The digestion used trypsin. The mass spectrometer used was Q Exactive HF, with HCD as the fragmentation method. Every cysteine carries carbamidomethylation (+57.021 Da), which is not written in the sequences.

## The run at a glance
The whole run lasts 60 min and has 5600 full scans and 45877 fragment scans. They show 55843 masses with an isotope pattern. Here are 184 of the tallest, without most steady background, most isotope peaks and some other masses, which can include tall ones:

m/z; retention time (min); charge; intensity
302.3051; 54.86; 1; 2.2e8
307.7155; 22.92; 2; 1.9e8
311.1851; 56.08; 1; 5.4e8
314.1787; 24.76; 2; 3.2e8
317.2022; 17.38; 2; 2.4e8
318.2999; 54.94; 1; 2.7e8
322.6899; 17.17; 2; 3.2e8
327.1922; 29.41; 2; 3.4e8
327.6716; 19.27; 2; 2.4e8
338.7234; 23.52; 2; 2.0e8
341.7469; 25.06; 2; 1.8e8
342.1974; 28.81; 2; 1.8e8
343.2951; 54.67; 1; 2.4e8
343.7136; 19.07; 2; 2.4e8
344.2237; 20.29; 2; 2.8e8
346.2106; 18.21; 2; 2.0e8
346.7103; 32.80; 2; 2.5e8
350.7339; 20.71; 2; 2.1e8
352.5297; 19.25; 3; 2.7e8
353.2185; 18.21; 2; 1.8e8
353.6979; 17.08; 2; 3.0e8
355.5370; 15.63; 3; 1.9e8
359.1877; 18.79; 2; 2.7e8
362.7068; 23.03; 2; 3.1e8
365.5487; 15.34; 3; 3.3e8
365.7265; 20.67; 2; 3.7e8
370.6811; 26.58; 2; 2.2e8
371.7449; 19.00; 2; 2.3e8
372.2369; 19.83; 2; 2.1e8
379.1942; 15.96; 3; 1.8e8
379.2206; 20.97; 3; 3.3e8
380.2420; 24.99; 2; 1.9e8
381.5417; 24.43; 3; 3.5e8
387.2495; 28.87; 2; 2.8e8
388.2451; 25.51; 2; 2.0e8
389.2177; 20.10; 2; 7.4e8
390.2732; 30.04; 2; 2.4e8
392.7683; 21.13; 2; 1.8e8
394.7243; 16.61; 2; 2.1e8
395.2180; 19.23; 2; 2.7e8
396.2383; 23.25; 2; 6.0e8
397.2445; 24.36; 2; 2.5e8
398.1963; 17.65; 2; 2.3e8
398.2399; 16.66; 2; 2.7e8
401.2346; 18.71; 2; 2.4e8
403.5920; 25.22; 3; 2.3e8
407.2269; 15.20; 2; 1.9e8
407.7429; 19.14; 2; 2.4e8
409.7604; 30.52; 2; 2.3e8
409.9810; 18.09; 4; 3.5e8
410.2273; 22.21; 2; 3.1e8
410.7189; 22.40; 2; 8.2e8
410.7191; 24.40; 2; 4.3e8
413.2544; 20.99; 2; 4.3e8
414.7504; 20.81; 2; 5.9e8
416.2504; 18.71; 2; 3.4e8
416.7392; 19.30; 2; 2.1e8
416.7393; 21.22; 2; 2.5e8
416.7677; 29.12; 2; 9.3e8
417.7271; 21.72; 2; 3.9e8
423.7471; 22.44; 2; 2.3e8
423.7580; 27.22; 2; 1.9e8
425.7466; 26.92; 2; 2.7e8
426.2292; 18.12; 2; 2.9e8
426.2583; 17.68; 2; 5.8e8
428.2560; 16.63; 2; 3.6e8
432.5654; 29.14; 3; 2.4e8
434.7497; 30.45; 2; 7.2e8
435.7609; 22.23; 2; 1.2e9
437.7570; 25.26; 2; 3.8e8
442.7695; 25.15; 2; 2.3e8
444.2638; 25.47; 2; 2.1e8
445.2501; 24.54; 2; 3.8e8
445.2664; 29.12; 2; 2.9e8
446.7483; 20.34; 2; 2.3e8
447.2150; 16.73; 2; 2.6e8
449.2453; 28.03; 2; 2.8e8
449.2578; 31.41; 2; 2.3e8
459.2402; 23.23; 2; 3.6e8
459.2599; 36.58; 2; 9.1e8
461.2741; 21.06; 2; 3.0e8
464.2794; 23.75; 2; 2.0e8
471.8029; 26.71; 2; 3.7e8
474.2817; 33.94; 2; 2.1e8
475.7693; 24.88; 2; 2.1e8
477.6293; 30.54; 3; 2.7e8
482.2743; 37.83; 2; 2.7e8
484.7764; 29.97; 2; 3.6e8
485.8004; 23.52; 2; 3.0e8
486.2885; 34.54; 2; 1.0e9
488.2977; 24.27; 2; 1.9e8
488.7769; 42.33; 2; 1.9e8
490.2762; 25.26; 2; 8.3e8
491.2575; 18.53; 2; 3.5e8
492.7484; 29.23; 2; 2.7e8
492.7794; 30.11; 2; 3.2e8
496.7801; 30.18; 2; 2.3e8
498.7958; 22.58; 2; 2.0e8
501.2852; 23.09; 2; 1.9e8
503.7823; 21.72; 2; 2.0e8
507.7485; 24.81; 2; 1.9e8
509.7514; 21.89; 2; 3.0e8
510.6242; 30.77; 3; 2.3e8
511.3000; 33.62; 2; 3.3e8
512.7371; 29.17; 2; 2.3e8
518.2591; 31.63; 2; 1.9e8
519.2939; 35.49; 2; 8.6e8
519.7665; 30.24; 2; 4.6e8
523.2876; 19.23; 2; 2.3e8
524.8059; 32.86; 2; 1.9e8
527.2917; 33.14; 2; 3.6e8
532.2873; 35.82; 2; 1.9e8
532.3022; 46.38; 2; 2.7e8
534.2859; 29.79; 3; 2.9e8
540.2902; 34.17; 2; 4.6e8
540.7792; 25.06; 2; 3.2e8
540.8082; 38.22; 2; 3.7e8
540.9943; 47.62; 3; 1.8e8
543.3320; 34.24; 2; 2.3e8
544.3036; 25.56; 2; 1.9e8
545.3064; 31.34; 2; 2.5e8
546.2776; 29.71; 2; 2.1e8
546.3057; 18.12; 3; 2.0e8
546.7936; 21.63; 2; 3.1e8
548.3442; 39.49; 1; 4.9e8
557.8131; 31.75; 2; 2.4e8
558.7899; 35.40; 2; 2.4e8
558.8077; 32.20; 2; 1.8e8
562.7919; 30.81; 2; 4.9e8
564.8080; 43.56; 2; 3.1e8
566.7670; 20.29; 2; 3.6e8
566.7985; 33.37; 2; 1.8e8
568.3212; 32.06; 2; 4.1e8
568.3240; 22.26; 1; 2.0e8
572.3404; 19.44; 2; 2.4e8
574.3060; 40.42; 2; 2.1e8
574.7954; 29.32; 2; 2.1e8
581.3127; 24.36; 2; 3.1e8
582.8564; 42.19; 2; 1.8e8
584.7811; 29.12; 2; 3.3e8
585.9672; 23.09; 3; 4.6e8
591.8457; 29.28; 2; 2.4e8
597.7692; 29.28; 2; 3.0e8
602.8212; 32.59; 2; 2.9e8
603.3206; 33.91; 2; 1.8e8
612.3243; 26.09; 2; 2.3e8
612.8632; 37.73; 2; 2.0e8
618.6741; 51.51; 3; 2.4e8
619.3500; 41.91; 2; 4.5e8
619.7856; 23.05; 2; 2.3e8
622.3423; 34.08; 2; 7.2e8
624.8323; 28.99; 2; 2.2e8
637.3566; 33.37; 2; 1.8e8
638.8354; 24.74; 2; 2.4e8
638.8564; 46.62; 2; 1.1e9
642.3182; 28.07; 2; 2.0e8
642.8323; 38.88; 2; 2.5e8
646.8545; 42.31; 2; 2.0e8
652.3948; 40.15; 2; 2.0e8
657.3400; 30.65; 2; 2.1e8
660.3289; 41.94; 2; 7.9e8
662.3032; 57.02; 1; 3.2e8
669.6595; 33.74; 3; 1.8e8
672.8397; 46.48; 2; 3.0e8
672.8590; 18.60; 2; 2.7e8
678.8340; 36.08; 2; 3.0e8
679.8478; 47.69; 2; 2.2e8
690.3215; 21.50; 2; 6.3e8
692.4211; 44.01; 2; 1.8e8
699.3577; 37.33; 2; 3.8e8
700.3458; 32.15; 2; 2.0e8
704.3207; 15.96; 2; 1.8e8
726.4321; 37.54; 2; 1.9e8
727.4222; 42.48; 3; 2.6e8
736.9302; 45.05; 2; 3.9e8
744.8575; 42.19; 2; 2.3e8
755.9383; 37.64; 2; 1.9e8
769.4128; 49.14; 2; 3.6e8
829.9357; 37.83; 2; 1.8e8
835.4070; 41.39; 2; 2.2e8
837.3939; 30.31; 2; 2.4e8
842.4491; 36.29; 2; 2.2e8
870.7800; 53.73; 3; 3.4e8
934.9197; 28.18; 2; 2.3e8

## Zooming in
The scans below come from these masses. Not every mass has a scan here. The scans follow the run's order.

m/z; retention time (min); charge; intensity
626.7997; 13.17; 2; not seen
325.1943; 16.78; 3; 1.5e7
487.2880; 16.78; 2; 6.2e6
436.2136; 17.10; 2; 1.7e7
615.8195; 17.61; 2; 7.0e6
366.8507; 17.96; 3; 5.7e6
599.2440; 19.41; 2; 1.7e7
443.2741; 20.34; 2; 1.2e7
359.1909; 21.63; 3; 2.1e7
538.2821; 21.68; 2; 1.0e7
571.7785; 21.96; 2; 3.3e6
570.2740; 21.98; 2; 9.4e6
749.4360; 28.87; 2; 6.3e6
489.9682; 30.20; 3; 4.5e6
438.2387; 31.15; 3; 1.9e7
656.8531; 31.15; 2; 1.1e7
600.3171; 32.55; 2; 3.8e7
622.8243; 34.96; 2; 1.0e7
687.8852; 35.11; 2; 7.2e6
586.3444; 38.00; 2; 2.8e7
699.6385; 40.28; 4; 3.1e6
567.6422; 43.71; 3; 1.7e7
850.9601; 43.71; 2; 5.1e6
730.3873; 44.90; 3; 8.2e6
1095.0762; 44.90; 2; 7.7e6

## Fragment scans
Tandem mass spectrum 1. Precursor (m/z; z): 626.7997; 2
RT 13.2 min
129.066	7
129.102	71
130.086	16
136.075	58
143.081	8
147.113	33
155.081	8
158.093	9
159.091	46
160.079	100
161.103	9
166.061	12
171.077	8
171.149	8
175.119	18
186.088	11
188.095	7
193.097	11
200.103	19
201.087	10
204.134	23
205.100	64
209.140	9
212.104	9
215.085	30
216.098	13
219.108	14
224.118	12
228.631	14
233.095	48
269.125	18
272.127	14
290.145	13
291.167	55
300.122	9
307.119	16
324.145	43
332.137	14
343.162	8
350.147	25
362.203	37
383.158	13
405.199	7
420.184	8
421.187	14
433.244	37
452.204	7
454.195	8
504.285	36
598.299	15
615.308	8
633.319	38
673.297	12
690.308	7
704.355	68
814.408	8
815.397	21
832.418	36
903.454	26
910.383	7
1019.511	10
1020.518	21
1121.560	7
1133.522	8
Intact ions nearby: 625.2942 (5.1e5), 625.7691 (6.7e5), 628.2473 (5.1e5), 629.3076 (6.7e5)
Ion assignments: [(147.11, "y1+"), (204.13, "y2+"), (291.17, "y3+"), (362.20, "y4+"), (433.24, "y5+"), (504.29, "y6+"), (633.32, "y7+"), (704.36, "y8+"), (832.42, "y9+"), (903.45, "y10+"), (233.10, "b2+"), (129.10, "y1-H2O+"), (130.09, "y1-NH3+"), (615.31, "y7-H2O+"), (814.41, "y9-H2O+"), (815.40, "y9-NH3+"), (215.09, "b2-H2O+"), (205.10, "a2+"), (143.08, "int(AA)"), (158.09, "int(NA-CO)"), (186.09, "int(NA)"), (200.10, "int(AQ)"), (201.09, "int(AE)"), (216.10, "int(TN)"), (343.16, "int(AEAA)")]
Proposed sequence: MTNAQAEAAASGK isolated at M+3, almost certain

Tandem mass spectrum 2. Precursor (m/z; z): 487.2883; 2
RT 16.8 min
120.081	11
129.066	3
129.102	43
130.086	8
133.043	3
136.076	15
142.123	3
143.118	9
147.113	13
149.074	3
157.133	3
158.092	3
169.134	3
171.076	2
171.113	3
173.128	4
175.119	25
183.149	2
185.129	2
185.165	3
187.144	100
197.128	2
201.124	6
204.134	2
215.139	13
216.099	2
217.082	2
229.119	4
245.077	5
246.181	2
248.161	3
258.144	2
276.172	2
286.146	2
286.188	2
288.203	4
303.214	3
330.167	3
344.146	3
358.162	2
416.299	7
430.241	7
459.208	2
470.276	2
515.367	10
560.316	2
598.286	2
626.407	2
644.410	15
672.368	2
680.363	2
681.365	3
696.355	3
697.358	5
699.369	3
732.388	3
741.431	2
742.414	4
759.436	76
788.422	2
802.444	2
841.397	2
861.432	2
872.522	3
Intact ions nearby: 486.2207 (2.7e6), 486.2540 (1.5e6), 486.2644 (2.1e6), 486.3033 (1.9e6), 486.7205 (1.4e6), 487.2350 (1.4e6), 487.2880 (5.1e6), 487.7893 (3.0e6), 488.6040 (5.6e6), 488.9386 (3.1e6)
Ion assignments: [(175.12, "y1+"), (303.21, "y2+"), (416.30, "y3+"), (515.37, "y4+"), (644.41, "y5+"), (759.44, "y6+"), (872.52, "y7+"), (215.14, "b2+"), (330.17, "b3+"), (459.21, "b4+"), (158.09, "y1-NH3+"), (286.19, "y2-NH3+"), (741.43, "y6-H2O+"), (742.41, "y6-NH3+"), (197.13, "b2-H2O+"), (187.14, "a2+"), (201.12, "int(ID-CO)"), (217.08, "int(DE-CO)"), (229.12, "int(ID)"), (245.08, "int(DE)"), (344.15, "int(DEV)"), (358.16, "int(IDE)")]
Proposed sequence: TIDEVIKR, almost certain

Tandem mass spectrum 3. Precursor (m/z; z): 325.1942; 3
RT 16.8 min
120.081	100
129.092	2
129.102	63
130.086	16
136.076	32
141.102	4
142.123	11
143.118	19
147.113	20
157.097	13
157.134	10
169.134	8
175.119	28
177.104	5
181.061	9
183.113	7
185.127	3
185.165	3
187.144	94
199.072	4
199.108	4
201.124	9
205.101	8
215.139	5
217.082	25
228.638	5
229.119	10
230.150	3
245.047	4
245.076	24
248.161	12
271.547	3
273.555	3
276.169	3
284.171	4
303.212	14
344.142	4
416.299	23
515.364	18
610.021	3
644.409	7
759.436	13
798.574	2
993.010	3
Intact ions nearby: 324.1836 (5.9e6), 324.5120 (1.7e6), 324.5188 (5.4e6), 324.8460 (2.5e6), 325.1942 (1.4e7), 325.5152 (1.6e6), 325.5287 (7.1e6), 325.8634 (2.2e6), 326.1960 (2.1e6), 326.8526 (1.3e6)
The same neutral mass as scan 2, in a different charge state and at about the same time. Recurring here: scan 2's b2+, y1+, y2+, y3+, y4+, y5+ and y6+.
Ion assignments: [(175.12, "y1+"), (303.21, "y2+"), (416.30, "y3+"), (515.36, "y4+"), (644.41, "y5+"), (759.44, "y6+"), (215.14, "b2+"), (187.14, "a2+")]
Proposed sequence: TIDEVIKR, almost certain

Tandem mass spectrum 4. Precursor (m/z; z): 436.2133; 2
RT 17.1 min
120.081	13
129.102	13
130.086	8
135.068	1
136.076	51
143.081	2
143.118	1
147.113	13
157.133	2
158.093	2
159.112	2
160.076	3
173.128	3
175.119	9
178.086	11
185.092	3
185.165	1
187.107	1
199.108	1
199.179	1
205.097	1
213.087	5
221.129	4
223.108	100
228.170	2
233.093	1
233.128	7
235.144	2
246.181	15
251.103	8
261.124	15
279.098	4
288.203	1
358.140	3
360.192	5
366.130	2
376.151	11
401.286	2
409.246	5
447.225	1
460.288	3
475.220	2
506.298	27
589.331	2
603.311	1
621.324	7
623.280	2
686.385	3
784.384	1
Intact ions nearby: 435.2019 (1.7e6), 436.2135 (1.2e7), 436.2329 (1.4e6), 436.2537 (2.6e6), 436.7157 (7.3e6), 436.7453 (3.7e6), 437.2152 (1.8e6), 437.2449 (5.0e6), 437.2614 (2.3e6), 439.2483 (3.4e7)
Ion assignments: [(147.11, "y1+"), (246.18, "y2+"), (409.25, "y3+"), (506.30, "y4+"), (621.32, "y5+"), (784.38, "y6+"), (251.10, "b2+"), (366.13, "b3+"), (129.10, "y1-H2O+"), (130.09, "y1-NH3+"), (228.17, "y2-H2O+"), (603.31, "y5-H2O+"), (233.09, "b2-H2O+"), (223.11, "a2+"), (185.09, "int(DP-CO)"), (213.09, "int(DP)"), (233.13, "int(PY-CO)"), (261.12, "int(PY)"), (279.10, "int(YD)"), (360.19, "int(PYV)"), (376.15, "int(YDP)"), (475.22, "int(DPYV)"), (136.08, "imm. Y")]
Proposed sequence: SYDPYVK, almost certain

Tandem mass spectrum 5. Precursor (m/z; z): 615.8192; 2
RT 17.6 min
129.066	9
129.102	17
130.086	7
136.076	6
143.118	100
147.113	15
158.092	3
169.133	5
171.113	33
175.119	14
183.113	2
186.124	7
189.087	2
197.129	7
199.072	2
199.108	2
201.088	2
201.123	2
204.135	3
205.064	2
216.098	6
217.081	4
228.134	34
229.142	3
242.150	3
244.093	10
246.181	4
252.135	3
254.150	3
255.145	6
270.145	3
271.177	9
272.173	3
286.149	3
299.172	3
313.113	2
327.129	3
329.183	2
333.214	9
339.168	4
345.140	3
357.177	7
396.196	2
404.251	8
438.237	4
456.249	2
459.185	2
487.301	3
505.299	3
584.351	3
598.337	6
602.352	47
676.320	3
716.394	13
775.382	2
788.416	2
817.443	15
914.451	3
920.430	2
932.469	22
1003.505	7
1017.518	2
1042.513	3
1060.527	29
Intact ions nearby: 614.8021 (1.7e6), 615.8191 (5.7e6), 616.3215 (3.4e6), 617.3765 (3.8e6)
Ion assignments: [(147.11, "y1+"), (246.18, "y2+"), (333.21, "y3+"), (404.25, "y4+"), (505.30, "y5+"), (602.35, "y6+"), (716.39, "y7+"), (817.44, "y8+"), (932.47, "y9+"), (1003.51, "y10+"), (1060.53, "y11+"), (171.11, "b2+"), (228.13, "b3+"), (299.17, "b4+"), (129.10, "y1-H2O+"), (130.09, "y1-NH3+"), (914.45, "y9-H2O+"), (1042.51, "y11-H2O+"), (143.12, "a2+"), (271.18, "a4+"), (129.07, "int(GA)"), (189.09, "int(DT-CO)"), (199.07, "int(DT-H2O)"), (199.11, "int(PT)"), (216.10, "int(TN)"), (217.08, "int(DT)"), (242.15, "int(LGA)"), (244.09, "int(GAD)"), (252.14, "int(PTA-H2O)"), (270.15, "int(PTA)"), (345.14, "int(GADT)"), (357.18, "int(LGAD)"), (456.25, "int(PTASV)")]
Proposed sequence: GLGADTNPTASVK, almost certain

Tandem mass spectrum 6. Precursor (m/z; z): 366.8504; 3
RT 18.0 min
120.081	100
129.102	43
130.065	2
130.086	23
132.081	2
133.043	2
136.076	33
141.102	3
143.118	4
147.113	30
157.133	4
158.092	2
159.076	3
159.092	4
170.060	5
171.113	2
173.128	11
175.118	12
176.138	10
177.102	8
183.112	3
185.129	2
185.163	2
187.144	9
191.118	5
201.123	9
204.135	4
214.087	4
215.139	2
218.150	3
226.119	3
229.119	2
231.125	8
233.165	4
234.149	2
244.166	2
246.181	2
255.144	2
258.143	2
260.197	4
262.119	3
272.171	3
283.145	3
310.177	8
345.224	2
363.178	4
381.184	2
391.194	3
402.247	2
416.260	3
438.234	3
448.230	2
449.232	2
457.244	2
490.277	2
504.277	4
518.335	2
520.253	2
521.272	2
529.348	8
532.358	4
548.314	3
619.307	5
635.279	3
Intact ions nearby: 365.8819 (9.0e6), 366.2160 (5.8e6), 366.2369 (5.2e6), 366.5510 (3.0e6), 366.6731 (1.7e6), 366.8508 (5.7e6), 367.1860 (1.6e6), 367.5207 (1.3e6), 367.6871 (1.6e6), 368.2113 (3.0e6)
Ion assignments: [(147.11, "y1+"), (310.18, "y2+"), (457.24, "y3+"), (381.18, "b3+"), (129.10, "y1-H2O+"), (130.09, "y1-NH3+"), (226.12, "b2-H2O+"), (363.18, "b3-H2O+"), (262.12, "int(FN)"), (120.08, "imm. F"), (136.08, "imm. Y")]
Proposed sequence: DKHFNFYK, highly likely

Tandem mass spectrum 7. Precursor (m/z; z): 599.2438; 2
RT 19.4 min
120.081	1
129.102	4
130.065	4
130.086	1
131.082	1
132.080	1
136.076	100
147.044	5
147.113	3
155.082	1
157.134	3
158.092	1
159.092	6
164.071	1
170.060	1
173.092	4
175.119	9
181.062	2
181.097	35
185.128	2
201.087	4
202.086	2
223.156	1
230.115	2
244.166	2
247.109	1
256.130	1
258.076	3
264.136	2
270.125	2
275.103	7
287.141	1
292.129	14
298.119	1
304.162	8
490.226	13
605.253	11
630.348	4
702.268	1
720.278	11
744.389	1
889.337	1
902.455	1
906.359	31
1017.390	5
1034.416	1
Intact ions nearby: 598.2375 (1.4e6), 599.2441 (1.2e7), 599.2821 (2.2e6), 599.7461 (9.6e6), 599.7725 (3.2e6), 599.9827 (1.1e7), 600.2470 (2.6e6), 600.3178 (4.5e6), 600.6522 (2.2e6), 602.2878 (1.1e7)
Ion assignments: [(175.12, "y1+"), (304.16, "y2+"), (490.23, "y4+"), (605.25, "y5+"), (720.28, "y6+"), (906.36, "y7+"), (1034.42, "y8+"), (292.13, "b2+"), (158.09, "y1-NH3+"), (702.27, "y6-H2O+"), (889.34, "y7-NH3+"), (1017.39, "y8-NH3+"), (275.10, "b2-NH3+"), (264.14, "a2+"), (136.08, "imm. Y"), (159.09, "imm. W")]
Proposed sequence: YQWDDGEER, almost certain

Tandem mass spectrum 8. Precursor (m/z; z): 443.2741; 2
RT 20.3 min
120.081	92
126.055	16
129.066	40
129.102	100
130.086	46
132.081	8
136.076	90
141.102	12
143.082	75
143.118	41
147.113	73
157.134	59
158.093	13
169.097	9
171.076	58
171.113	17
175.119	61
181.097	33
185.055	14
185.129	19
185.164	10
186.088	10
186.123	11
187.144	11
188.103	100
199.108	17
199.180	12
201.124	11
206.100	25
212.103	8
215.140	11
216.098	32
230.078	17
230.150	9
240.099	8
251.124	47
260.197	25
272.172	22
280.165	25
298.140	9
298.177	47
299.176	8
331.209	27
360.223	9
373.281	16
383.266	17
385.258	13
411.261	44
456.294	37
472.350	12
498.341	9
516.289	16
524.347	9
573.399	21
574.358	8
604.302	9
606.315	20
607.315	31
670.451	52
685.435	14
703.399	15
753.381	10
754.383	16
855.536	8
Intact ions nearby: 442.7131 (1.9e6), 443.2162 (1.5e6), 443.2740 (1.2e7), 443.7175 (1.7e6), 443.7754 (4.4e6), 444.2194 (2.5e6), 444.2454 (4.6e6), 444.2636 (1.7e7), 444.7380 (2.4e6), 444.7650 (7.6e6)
Ion assignments: [(147.11, "y1+"), (260.20, "y2+"), (373.28, "y3+"), (472.35, "y4+"), (573.40, "y5+"), (670.45, "y6+"), (216.10, "b2+"), (129.10, "y1-H2O+"), (130.09, "y1-NH3+"), (188.10, "a2+"), (280.17, "int(PTV-H2O)"), (298.18, "int(PTV)"), (411.26, "int(PTVI)"), (524.35, "int(PTVII)")]
Proposed sequence: NTPTVIIK, highly likely

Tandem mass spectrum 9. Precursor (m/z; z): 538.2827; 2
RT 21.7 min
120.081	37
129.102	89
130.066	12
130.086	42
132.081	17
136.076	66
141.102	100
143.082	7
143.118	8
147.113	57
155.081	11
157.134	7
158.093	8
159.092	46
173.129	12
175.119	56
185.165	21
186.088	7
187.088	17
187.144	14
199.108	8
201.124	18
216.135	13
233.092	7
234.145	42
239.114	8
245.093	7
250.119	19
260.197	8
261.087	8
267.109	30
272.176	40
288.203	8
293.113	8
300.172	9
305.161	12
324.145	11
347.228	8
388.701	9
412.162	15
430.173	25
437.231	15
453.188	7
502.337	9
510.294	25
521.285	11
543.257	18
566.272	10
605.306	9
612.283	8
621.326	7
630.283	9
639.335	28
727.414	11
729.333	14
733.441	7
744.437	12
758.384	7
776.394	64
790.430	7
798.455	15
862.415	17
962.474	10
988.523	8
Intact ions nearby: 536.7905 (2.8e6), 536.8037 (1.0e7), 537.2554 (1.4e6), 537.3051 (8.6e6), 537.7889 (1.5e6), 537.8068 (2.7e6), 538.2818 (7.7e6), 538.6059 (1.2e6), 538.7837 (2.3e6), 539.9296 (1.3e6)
Ion assignments: [(147.11, "y1+"), (234.15, "y2+"), (347.23, "y3+"), (510.29, "y4+"), (639.34, "y5+"), (776.39, "y6+"), (388.70, "y6++"), (962.47, "y7+"), (300.17, "b2+"), (437.23, "b3+"), (566.27, "b4+"), (729.33, "b5+"), (129.10, "y1-H2O+"), (130.09, "y1-NH3+"), (216.14, "y2-H2O+"), (621.33, "y5-H2O+"), (758.38, "y6-H2O+"), (272.18, "a2+"), (173.13, "int(LS-CO)"), (201.12, "int(LS)"), (239.11, "int(HE-CO)"), (267.11, "int(HE)"), (293.11, "int(EY)"), (324.15, "int(WH)"), (412.16, "int(HEY-H2O)"), (430.17, "int(HEY)"), (453.19, "int(WHE)"), (543.26, "int(HEYL)"), (136.08, "imm. Y"), (159.09, "imm. W")]
Proposed sequence: LWHEYLSK, almost certain

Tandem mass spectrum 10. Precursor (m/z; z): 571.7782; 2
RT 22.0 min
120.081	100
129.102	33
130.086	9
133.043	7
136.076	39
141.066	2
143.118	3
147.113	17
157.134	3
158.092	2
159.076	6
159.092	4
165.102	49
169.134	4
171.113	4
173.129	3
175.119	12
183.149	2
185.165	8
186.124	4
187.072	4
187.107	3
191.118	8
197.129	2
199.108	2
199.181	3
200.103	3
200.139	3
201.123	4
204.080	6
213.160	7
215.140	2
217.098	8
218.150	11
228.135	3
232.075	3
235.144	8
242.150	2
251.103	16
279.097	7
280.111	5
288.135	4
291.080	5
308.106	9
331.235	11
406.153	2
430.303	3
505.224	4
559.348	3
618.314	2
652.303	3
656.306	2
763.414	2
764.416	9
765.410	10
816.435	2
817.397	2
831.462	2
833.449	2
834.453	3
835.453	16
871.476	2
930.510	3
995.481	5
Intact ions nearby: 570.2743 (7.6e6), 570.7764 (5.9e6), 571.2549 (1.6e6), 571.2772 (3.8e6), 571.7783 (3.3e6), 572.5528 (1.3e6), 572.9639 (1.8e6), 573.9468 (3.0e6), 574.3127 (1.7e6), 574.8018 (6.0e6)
Ion assignments: [(147.11, "y1+"), (218.15, "y2+"), (331.24, "y3+"), (430.30, "y4+"), (559.35, "y5+"), (308.11, "b2+"), (129.10, "y1-H2O+"), (130.09, "y1-NH3+"), (200.14, "y2-H2O+"), (201.12, "y2-NH3+"), (280.11, "a2+"), (120.08, "imm. F"), (133.04, "imm. C(cam)")]
Proposed sequence: FCASDEVLAK isolated at M+3, almost certain

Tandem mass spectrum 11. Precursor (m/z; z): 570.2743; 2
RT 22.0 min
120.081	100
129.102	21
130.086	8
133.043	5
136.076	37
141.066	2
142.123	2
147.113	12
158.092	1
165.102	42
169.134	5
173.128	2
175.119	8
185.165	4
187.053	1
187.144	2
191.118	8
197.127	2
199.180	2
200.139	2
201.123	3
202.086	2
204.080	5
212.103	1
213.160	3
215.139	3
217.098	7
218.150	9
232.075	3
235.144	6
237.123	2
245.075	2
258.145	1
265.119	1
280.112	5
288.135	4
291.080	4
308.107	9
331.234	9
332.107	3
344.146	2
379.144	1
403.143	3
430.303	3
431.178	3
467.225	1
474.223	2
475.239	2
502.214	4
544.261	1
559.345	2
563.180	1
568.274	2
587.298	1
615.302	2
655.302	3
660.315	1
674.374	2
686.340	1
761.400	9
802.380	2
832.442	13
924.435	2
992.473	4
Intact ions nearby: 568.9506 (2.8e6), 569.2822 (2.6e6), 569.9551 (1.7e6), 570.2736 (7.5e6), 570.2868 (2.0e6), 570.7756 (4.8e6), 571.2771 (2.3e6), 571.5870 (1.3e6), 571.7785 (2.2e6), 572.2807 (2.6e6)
Ion assignments: [(147.11, "y1+"), (218.15, "y2+"), (331.23, "y3+"), (430.30, "y4+"), (559.35, "y5+"), (674.37, "y6+"), (761.40, "y7+"), (832.44, "y8+"), (992.47, "y9+"), (308.11, "b2+"), (379.14, "b3+"), (129.10, "y1-H2O+"), (130.09, "y1-NH3+"), (200.14, "y2-H2O+"), (201.12, "y2-NH3+"), (280.11, "a2+"), (185.17, "int(VL-CO)"), (204.08, "int(CA-CO)"), (213.16, "int(VL)"), (232.08, "int(CA)"), (245.08, "int(DE)"), (332.11, "int(SDE)"), (344.15, "int(DEV)"), (403.14, "int(ASDE)"), (431.18, "int(SDEV)"), (120.08, "imm. F"), (133.04, "imm. C(cam)")]
Proposed sequence: FCASDEVLAK, almost certain

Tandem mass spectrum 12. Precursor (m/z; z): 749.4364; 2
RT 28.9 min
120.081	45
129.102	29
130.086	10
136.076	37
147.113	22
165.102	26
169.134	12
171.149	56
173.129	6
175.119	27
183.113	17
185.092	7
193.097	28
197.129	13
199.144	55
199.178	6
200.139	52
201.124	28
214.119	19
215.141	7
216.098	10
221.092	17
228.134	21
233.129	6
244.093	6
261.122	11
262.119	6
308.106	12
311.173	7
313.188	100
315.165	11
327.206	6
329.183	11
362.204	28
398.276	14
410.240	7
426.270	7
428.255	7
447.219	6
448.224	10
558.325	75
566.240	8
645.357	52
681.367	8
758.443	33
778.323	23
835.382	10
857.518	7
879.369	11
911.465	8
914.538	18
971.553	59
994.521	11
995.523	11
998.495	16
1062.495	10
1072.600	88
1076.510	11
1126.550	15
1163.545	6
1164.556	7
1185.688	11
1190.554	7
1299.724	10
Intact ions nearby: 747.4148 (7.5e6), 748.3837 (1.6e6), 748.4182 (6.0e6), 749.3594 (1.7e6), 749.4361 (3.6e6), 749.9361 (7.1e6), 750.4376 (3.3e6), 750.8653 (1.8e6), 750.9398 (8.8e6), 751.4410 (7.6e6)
Ion assignments: [(147.11, "y1+"), (362.20, "y3+"), (558.33, "y5+"), (645.36, "y6+"), (758.44, "y7+"), (857.52, "y8+"), (914.54, "y9+"), (971.55, "y10+"), (1072.60, "y11+"), (1185.69, "y12+"), (1299.72, "y13+"), (199.14, "b2+"), (313.19, "b3+"), (426.27, "b4+"), (129.10, "y1-H2O+"), (130.09, "y1-NH3+"), (171.15, "a2+"), (398.28, "a4+"), (169.13, "int(PV-CO)"), (173.13, "int(IS-CO)"), (183.11, "int(IS-H2O)"), (185.09, "int(SP)"), (197.13, "int(PV)"), (200.14, "int(NI-CO)"), (201.12, "int(IS)"), (214.12, "int(VN)"), (215.14, "int(IT)"), (216.10, "int(SQ)"), (228.13, "int(NI)"), (311.17, "int(NIT-H2O)"), (315.17, "int(VSQ)"), (327.21, "int(VNI)"), (329.18, "int(NIT)")]
Proposed sequence: VVNITGGVISPVSQK, almost certain

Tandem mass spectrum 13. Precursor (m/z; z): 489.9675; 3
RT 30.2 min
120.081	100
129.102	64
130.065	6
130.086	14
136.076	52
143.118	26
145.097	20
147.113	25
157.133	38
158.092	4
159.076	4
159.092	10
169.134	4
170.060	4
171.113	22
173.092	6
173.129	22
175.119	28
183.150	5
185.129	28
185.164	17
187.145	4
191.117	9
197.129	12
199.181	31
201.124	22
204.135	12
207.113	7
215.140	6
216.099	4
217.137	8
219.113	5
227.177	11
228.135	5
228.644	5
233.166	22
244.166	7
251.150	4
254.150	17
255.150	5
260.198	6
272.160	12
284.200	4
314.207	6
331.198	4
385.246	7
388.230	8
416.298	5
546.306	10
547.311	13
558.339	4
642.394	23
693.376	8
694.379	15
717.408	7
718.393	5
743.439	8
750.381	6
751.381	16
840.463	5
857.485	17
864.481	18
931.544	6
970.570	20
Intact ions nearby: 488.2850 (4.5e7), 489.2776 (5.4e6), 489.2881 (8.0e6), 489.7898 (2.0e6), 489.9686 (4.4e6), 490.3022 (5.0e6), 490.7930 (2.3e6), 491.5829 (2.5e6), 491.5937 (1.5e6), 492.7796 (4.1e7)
Ion assignments: [(147.11, "y1+"), (416.30, "y3+"), (642.39, "y5+"), (743.44, "y6+"), (857.49, "y7+"), (970.57, "y8+"), (185.13, "b2+"), (272.16, "b3+"), (385.25, "b4+"), (129.10, "y1-H2O+"), (130.09, "y1-NH3+"), (840.46, "y7-NH3+"), (254.15, "b3-H2O+"), (157.13, "a2+"), (244.17, "a3+"), (314.21, "int(SLI)")]
Proposed sequence: IASLILNTPELRK, almost certain

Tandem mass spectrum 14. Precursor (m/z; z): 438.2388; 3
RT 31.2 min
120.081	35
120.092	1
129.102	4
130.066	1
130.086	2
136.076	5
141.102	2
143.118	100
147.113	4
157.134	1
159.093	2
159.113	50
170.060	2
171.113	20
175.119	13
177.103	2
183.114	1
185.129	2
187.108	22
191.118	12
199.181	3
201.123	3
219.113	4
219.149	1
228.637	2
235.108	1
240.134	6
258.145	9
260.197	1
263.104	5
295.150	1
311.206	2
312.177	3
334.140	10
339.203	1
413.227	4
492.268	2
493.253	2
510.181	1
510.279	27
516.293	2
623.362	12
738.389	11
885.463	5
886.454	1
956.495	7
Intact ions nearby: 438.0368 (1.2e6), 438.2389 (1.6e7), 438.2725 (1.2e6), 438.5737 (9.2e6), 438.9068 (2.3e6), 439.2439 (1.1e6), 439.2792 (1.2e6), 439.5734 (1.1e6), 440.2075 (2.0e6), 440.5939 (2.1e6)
Ion assignments: [(175.12, "y1+"), (312.18, "y2+"), (413.23, "y3+"), (510.28, "y4+"), (623.36, "y5+"), (738.39, "y6+"), (885.46, "y7+"), (956.50, "y8+"), (171.11, "b2+"), (258.15, "b3+"), (295.15, "y2-NH3+"), (492.27, "y4-H2O+"), (493.25, "y4-NH3+"), (240.13, "b3-H2O+"), (339.20, "b4-H2O+"), (143.12, "a2+"), (159.11, "int(SV-CO)"), (183.11, "int(LS-H2O)"), (187.11, "int(SV)"), (191.12, "int(AF-CO)"), (201.12, "int(LS)"), (219.11, "int(AF)"), (235.11, "int(FD-CO)"), (263.10, "int(FD)"), (334.14, "int(AFD)"), (120.08, "imm. F")]
Proposed sequence: GLSVAFDLPTHR, almost certain

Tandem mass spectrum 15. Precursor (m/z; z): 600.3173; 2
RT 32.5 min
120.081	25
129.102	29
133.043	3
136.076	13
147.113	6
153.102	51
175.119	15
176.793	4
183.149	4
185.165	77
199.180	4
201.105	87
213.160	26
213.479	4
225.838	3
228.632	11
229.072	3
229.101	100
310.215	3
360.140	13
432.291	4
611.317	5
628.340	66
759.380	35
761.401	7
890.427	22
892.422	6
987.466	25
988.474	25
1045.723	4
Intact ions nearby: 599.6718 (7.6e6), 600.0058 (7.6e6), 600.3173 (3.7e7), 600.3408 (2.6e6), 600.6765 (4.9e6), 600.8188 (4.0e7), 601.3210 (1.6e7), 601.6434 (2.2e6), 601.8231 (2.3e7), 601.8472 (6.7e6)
Ion assignments: [(175.12, "y1+"), (628.34, "y5+"), (759.38, "y6+"), (890.43, "y7+"), (987.47, "y8+"), (213.16, "b2+"), (310.22, "b3+"), (611.32, "y5-NH3+"), (185.17, "a2+"), (201.11, "int(PM-CO)"), (229.10, "int(PM)"), (360.14, "int(PMM)"), (988.47, "y8+ M+1")]
Proposed sequence: VLPMMPENLR, highly likely

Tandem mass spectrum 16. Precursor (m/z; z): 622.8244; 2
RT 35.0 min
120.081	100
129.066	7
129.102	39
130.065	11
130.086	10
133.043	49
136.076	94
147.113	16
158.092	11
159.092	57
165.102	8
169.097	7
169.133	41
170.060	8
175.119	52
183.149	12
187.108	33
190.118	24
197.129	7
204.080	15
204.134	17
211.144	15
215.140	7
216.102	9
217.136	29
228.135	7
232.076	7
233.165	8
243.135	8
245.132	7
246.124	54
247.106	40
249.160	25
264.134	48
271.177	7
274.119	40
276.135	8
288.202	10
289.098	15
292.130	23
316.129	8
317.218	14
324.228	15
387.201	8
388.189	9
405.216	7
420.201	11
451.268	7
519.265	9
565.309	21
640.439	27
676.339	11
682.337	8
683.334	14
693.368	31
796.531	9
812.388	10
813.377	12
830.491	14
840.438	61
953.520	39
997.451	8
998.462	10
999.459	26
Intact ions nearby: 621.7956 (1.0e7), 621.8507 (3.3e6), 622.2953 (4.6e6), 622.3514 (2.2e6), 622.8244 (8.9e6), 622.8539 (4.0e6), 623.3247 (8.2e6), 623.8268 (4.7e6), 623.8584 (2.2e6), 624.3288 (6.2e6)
Ion assignments: [(175.12, "y1+"), (288.20, "y2+"), (451.27, "y3+"), (565.31, "y4+"), (693.37, "y5+"), (840.44, "y6+"), (953.52, "y7+"), (292.13, "b2+"), (405.22, "b3+"), (158.09, "y1-NH3+"), (271.18, "y2-NH3+"), (676.34, "y5-NH3+"), (274.12, "b2-H2O+"), (387.20, "b3-H2O+"), (388.19, "b3-NH3+"), (264.13, "a2+"), (276.14, "int(FQ)"), (120.08, "imm. F"), (136.08, "imm. Y")]
Proposed sequence: QYIFQNYLR, almost certain

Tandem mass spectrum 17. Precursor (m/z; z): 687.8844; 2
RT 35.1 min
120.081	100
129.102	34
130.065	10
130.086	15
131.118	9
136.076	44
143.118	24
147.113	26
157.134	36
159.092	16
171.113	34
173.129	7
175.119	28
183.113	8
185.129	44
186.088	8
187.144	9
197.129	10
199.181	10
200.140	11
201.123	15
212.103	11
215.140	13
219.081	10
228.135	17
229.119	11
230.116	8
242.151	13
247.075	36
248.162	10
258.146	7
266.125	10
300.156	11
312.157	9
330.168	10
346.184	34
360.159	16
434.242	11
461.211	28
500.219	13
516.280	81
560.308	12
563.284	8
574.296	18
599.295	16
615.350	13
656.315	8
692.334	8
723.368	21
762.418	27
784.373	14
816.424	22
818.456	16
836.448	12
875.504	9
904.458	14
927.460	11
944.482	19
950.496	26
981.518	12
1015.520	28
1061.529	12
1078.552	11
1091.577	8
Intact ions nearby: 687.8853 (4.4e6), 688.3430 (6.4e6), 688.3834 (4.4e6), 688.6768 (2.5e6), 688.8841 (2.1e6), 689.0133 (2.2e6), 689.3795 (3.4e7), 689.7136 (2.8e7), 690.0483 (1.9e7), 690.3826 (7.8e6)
Ion assignments: [(147.11, "y1+"), (516.28, "y5+"), (615.35, "y6+"), (762.42, "y7+"), (875.50, "y8+"), (1091.58, "y10+"), (171.11, "b2+"), (129.10, "y1-H2O+"), (130.09, "y1-NH3+"), (143.12, "a2+"), (300.16, "int(ALD)"), (312.16, "int(LDT-H2O)"), (330.17, "int(LDT)"), (120.08, "imm. F")]
Proposed sequence: VALDTIFVPNTGK, almost certain

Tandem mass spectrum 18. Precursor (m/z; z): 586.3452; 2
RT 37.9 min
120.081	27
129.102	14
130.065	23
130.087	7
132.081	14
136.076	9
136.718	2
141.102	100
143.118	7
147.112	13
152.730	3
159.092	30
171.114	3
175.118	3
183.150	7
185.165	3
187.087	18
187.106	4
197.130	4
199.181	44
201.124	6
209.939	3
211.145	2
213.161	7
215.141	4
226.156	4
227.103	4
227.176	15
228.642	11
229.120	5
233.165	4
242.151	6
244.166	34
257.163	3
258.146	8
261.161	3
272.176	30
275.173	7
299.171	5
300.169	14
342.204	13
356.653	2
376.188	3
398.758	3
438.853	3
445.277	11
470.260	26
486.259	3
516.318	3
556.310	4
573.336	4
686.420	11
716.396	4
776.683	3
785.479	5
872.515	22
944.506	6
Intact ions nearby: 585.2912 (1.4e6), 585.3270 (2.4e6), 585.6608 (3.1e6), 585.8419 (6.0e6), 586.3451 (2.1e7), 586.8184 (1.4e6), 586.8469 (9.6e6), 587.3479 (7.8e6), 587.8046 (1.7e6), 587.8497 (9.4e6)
Ion assignments: [(147.11, "y1+"), (275.17, "y2+"), (445.28, "y4+"), (573.34, "y5+"), (686.42, "y6+"), (785.48, "y7+"), (872.52, "y8+"), (300.17, "b2+"), (129.10, "y1-H2O+"), (130.09, "y1-NH3+"), (258.15, "y2-NH3+"), (556.31, "y5-NH3+"), (272.18, "a2+"), (299.17, "int(LQG)"), (159.09, "imm. W")]
Proposed sequence: LWSVLQGLQK, almost certain

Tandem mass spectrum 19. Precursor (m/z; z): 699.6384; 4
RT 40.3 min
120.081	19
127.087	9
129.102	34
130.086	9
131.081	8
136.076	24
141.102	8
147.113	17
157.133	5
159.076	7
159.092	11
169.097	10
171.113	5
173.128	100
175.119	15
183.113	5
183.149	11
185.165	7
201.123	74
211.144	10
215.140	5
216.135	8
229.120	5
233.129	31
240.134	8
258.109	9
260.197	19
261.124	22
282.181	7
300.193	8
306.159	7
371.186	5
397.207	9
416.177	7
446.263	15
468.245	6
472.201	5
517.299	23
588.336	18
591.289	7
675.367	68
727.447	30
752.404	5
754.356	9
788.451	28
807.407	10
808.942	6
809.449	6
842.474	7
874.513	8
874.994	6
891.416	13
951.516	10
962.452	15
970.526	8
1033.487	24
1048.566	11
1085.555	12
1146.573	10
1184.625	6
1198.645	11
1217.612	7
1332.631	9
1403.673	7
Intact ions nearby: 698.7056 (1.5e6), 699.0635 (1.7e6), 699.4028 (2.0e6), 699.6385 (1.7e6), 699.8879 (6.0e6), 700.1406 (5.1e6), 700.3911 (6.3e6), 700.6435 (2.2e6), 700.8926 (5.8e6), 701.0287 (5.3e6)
Ion assignments: [(147.11, "y1+"), (260.20, "y2+"), (446.26, "y4+"), (517.30, "y5+"), (588.34, "y6+"), (675.37, "y7+"), (788.45, "y8+"), (951.52, "y9+"), (1048.57, "y10+"), (229.12, "b2+"), (1184.63, "b10+"), (129.10, "y1-H2O+"), (130.09, "y1-NH3+"), (752.40, "b13-H2O++"), (808.94, "b14-H2O++"), (201.12, "a2+"), (258.11, "int(AGE)"), (136.08, "imm. Y"), (809.45, "b14-H2O++ M+1")]
Proposed sequence: EVSKHDVLYIHVTLIPYISAAGELK, highly likely

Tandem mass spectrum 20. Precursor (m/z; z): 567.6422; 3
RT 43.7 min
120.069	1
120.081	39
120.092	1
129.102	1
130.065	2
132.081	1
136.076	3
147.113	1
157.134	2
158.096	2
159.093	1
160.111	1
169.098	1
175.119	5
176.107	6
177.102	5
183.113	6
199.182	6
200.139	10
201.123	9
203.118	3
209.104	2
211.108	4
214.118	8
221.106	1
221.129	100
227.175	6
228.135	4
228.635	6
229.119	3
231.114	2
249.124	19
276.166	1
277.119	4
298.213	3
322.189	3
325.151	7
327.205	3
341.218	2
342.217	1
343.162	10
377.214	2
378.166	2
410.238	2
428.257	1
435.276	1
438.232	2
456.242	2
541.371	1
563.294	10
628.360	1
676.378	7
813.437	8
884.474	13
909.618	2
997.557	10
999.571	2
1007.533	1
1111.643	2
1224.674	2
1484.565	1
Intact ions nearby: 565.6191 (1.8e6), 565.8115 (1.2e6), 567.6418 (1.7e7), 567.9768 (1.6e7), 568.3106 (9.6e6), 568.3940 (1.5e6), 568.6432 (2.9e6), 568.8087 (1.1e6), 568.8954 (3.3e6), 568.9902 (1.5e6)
Ion assignments: [(175.12, "y1+"), (276.17, "y2+"), (377.21, "y3+"), (563.29, "y4+"), (676.38, "y5+"), (813.44, "y6+"), (884.47, "y7+"), (997.56, "y8+"), (1224.67, "y10+"), (249.12, "b2+"), (378.17, "b3+"), (231.11, "b2-H2O+"), (1007.53, "b9-H2O+"), (221.13, "a2+"), (199.18, "int(IL-CO)"), (200.14, "int(NI-CO)"), (201.12, "int(EV-CO)"), (209.10, "int(AH)"), (211.11, "int(EV-H2O)"), (214.12, "int(VN)"), (227.18, "int(IL)"), (228.14, "int(NI)"), (229.12, "int(EV)"), (277.12, "int(FE)"), (298.21, "int(ILA)"), (322.19, "int(LAH)"), (325.15, "int(EVN-H2O)"), (327.21, "int(VNI)"), (341.22, "int(NIL)"), (343.16, "int(EVN)"), (456.24, "int(EVNI)"), (120.08, "imm. F"), (159.09, "imm. W")]
Proposed sequence: TFEVNILAHIWTTR, almost certain

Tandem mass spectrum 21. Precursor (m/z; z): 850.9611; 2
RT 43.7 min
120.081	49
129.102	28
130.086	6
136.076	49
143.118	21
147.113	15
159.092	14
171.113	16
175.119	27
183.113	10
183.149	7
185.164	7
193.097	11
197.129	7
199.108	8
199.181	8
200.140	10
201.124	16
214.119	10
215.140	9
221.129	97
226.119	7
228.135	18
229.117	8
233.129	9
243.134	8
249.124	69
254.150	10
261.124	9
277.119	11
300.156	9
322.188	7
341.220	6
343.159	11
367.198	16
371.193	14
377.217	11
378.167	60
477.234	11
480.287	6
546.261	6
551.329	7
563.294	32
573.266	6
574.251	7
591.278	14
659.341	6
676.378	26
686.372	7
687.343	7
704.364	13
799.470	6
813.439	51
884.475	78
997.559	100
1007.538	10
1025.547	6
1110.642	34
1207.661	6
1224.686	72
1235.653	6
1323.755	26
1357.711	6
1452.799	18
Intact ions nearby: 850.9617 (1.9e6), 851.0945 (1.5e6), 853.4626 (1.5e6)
Same neutral mass as scan 20, at another charge and at about the same time. Shared peaks include scan 20's y1+, y3+, y4+, y5+, y6+, y7+, y8+ and y10+.
Ion assignments: [(175.12, "y1+"), (377.22, "y3+"), (563.29, "y4+"), (676.38, "y5+"), (813.44, "y6+"), (884.48, "y7+"), (997.56, "y8+"), (1110.64, "y9+"), (1224.69, "y10+"), (1323.76, "y11+"), (1452.80, "y12+"), (249.12, "b2+"), (378.17, "b3+"), (477.23, "b4+"), (591.28, "b5+"), (704.36, "b6+"), (1025.55, "b9+"), (1207.66, "y10-NH3+"), (573.27, "b5-H2O+"), (574.25, "b5-NH3+"), (1007.54, "b9-H2O+"), (221.13, "a2+"), (200.14, "int(NI-CO)"), (201.12, "int(EV-CO)"), (214.12, "int(VN)"), (228.14, "int(NI)"), (229.12, "int(EV)"), (277.12, "int(FE)"), (322.19, "int(LAH)"), (341.22, "int(NIL)"), (343.16, "int(EVN)"), (120.08, "imm. F"), (159.09, "imm. W")]
Proposed sequence: TFEVNILAHIWTTR, almost certain

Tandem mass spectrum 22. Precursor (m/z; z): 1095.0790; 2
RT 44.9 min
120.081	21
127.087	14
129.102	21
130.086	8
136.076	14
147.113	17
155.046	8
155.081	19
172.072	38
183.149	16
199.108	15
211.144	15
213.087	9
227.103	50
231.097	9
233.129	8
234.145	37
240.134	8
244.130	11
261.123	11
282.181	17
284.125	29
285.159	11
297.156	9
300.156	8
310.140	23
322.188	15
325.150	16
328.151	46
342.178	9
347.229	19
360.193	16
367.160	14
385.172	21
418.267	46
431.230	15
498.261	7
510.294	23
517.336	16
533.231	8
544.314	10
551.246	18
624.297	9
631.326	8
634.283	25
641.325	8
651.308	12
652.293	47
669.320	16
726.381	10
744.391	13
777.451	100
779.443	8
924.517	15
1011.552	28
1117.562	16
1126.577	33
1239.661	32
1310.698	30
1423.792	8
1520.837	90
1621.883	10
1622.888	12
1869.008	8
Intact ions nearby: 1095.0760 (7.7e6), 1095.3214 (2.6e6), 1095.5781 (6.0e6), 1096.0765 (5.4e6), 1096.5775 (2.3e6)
Ion assignments: [(147.11, "y1+"), (234.15, "y2+"), (347.23, "y3+"), (418.27, "y4+"), (517.34, "y5+"), (777.45, "y7+"), (924.52, "y8+"), (1011.55, "y9+"), (1126.58, "y10+"), (1239.66, "y11+"), (1310.70, "y12+"), (1423.79, "y13+"), (1520.84, "y14+"), (1621.88, "y15+"), (172.07, "b2+"), (285.16, "b3+"), (342.18, "b4+"), (669.32, "b7+"), (129.10, "y1-H2O+"), (130.09, "y1-NH3+"), (155.05, "b2-NH3+"), (325.15, "b4-NH3+"), (551.25, "b6-NH3+"), (651.31, "b7-H2O+"), (652.29, "b7-NH3+"), (641.33, "a7+"), (127.09, "int(GP-CO)"), (155.08, "int(GP)"), (183.15, "int(PL-CO)"), (199.11, "int(TP)"), (211.14, "int(PL)"), (213.09, "int(ET-H2O)"), (227.10, "int(PE)"), (231.10, "int(ET)"), (233.13, "int(PY-CO)"), (261.12, "int(PY)"), (282.18, "int(PLA)"), (284.13, "int(GPE)"), (300.16, "int(ALD)"), (310.14, "int(PET-H2O)"), (328.15, "int(PET)"), (360.19, "int(PYV)"), (385.17, "int(GPET)"), (431.23, "int(PYVA)"), (510.29, "int(PLALD)"), (544.31, "int(PYVAL)"), (120.08, "imm. F"), (136.08, "imm. Y"), (1622.89, "y15+ M+1")]
Proposed sequence: GNLGPETPLALDSFPYVALSK, almost certain

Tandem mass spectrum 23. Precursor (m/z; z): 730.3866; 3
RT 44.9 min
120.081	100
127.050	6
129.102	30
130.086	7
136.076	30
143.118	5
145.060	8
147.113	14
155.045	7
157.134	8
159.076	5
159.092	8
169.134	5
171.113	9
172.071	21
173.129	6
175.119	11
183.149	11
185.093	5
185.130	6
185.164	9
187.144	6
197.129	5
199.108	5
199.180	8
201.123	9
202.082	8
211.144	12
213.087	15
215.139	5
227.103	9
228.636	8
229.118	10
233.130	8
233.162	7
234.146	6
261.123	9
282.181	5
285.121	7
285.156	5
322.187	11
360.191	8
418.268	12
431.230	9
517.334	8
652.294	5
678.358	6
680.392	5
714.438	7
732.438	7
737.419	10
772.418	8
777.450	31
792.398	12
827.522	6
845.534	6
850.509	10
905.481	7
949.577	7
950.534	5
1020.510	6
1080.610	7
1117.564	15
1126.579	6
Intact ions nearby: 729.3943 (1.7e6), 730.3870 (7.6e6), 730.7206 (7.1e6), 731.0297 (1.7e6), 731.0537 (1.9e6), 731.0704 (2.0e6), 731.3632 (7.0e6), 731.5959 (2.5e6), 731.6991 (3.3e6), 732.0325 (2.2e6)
The same neutral mass as scan 22, in a different charge state and at about the same time. The peaks in common include scan 22's b2+, b3+, y1+, y2+, y4+, y5+, y7+ and y10+.
Ion assignments: [(147.11, "y1+"), (234.15, "y2+"), (418.27, "y4+"), (517.33, "y5+"), (680.39, "y6+"), (777.45, "y7+"), (1126.58, "y10+"), (172.07, "b2+"), (285.16, "b3+"), (129.10, "y1-H2O+"), (130.09, "y1-NH3+"), (201.12, "y4-NH3++"), (155.05, "b2-NH3+"), (652.29, "b7-NH3+"), (282.18, "int(PLA)"), (360.19, "int(PYV)"), (431.23, "int(PYVA)"), (120.08, "imm. F"), (136.08, "imm. Y")]
Proposed sequence: GNLGPETPLALDSFPYVALSK, highly likely

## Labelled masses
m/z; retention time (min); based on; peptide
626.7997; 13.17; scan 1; MTNAQAEAAASGK isolated at M+3
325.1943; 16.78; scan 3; TIDEVIKR
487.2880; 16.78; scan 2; TIDEVIKR
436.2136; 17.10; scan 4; SYDPYVK
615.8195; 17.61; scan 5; GLGADTNPTASVK
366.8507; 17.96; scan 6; DKHFNFYK
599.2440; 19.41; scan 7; YQWDDGEER
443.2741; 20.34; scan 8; NTPTVIIK
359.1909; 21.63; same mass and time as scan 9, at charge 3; LWHEYLSK
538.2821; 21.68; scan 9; LWHEYLSK
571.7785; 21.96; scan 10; FCASDEVLAK isolated at M+3
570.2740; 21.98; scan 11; FCASDEVLAK
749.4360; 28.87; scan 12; VVNITGGVISPVSQK
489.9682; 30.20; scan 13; IASLILNTPELRK
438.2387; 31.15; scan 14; GLSVAFDLPTHR
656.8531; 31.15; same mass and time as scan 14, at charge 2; GLSVAFDLPTHR
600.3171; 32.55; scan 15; VLPMMPENLR
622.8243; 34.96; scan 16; QYIFQNYLR
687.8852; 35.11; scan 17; VALDTIFVPNTGK
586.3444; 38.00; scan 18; LWSVLQGLQK
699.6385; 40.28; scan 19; EVSKHDVLYIHVTLIPYISAAGELK
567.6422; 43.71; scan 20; TFEVNILAHIWTTR
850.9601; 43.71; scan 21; TFEVNILAHIWTTR
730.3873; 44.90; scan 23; GNLGPETPLALDSFPYVALSK
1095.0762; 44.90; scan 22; GNLGPETPLALDSFPYVALSK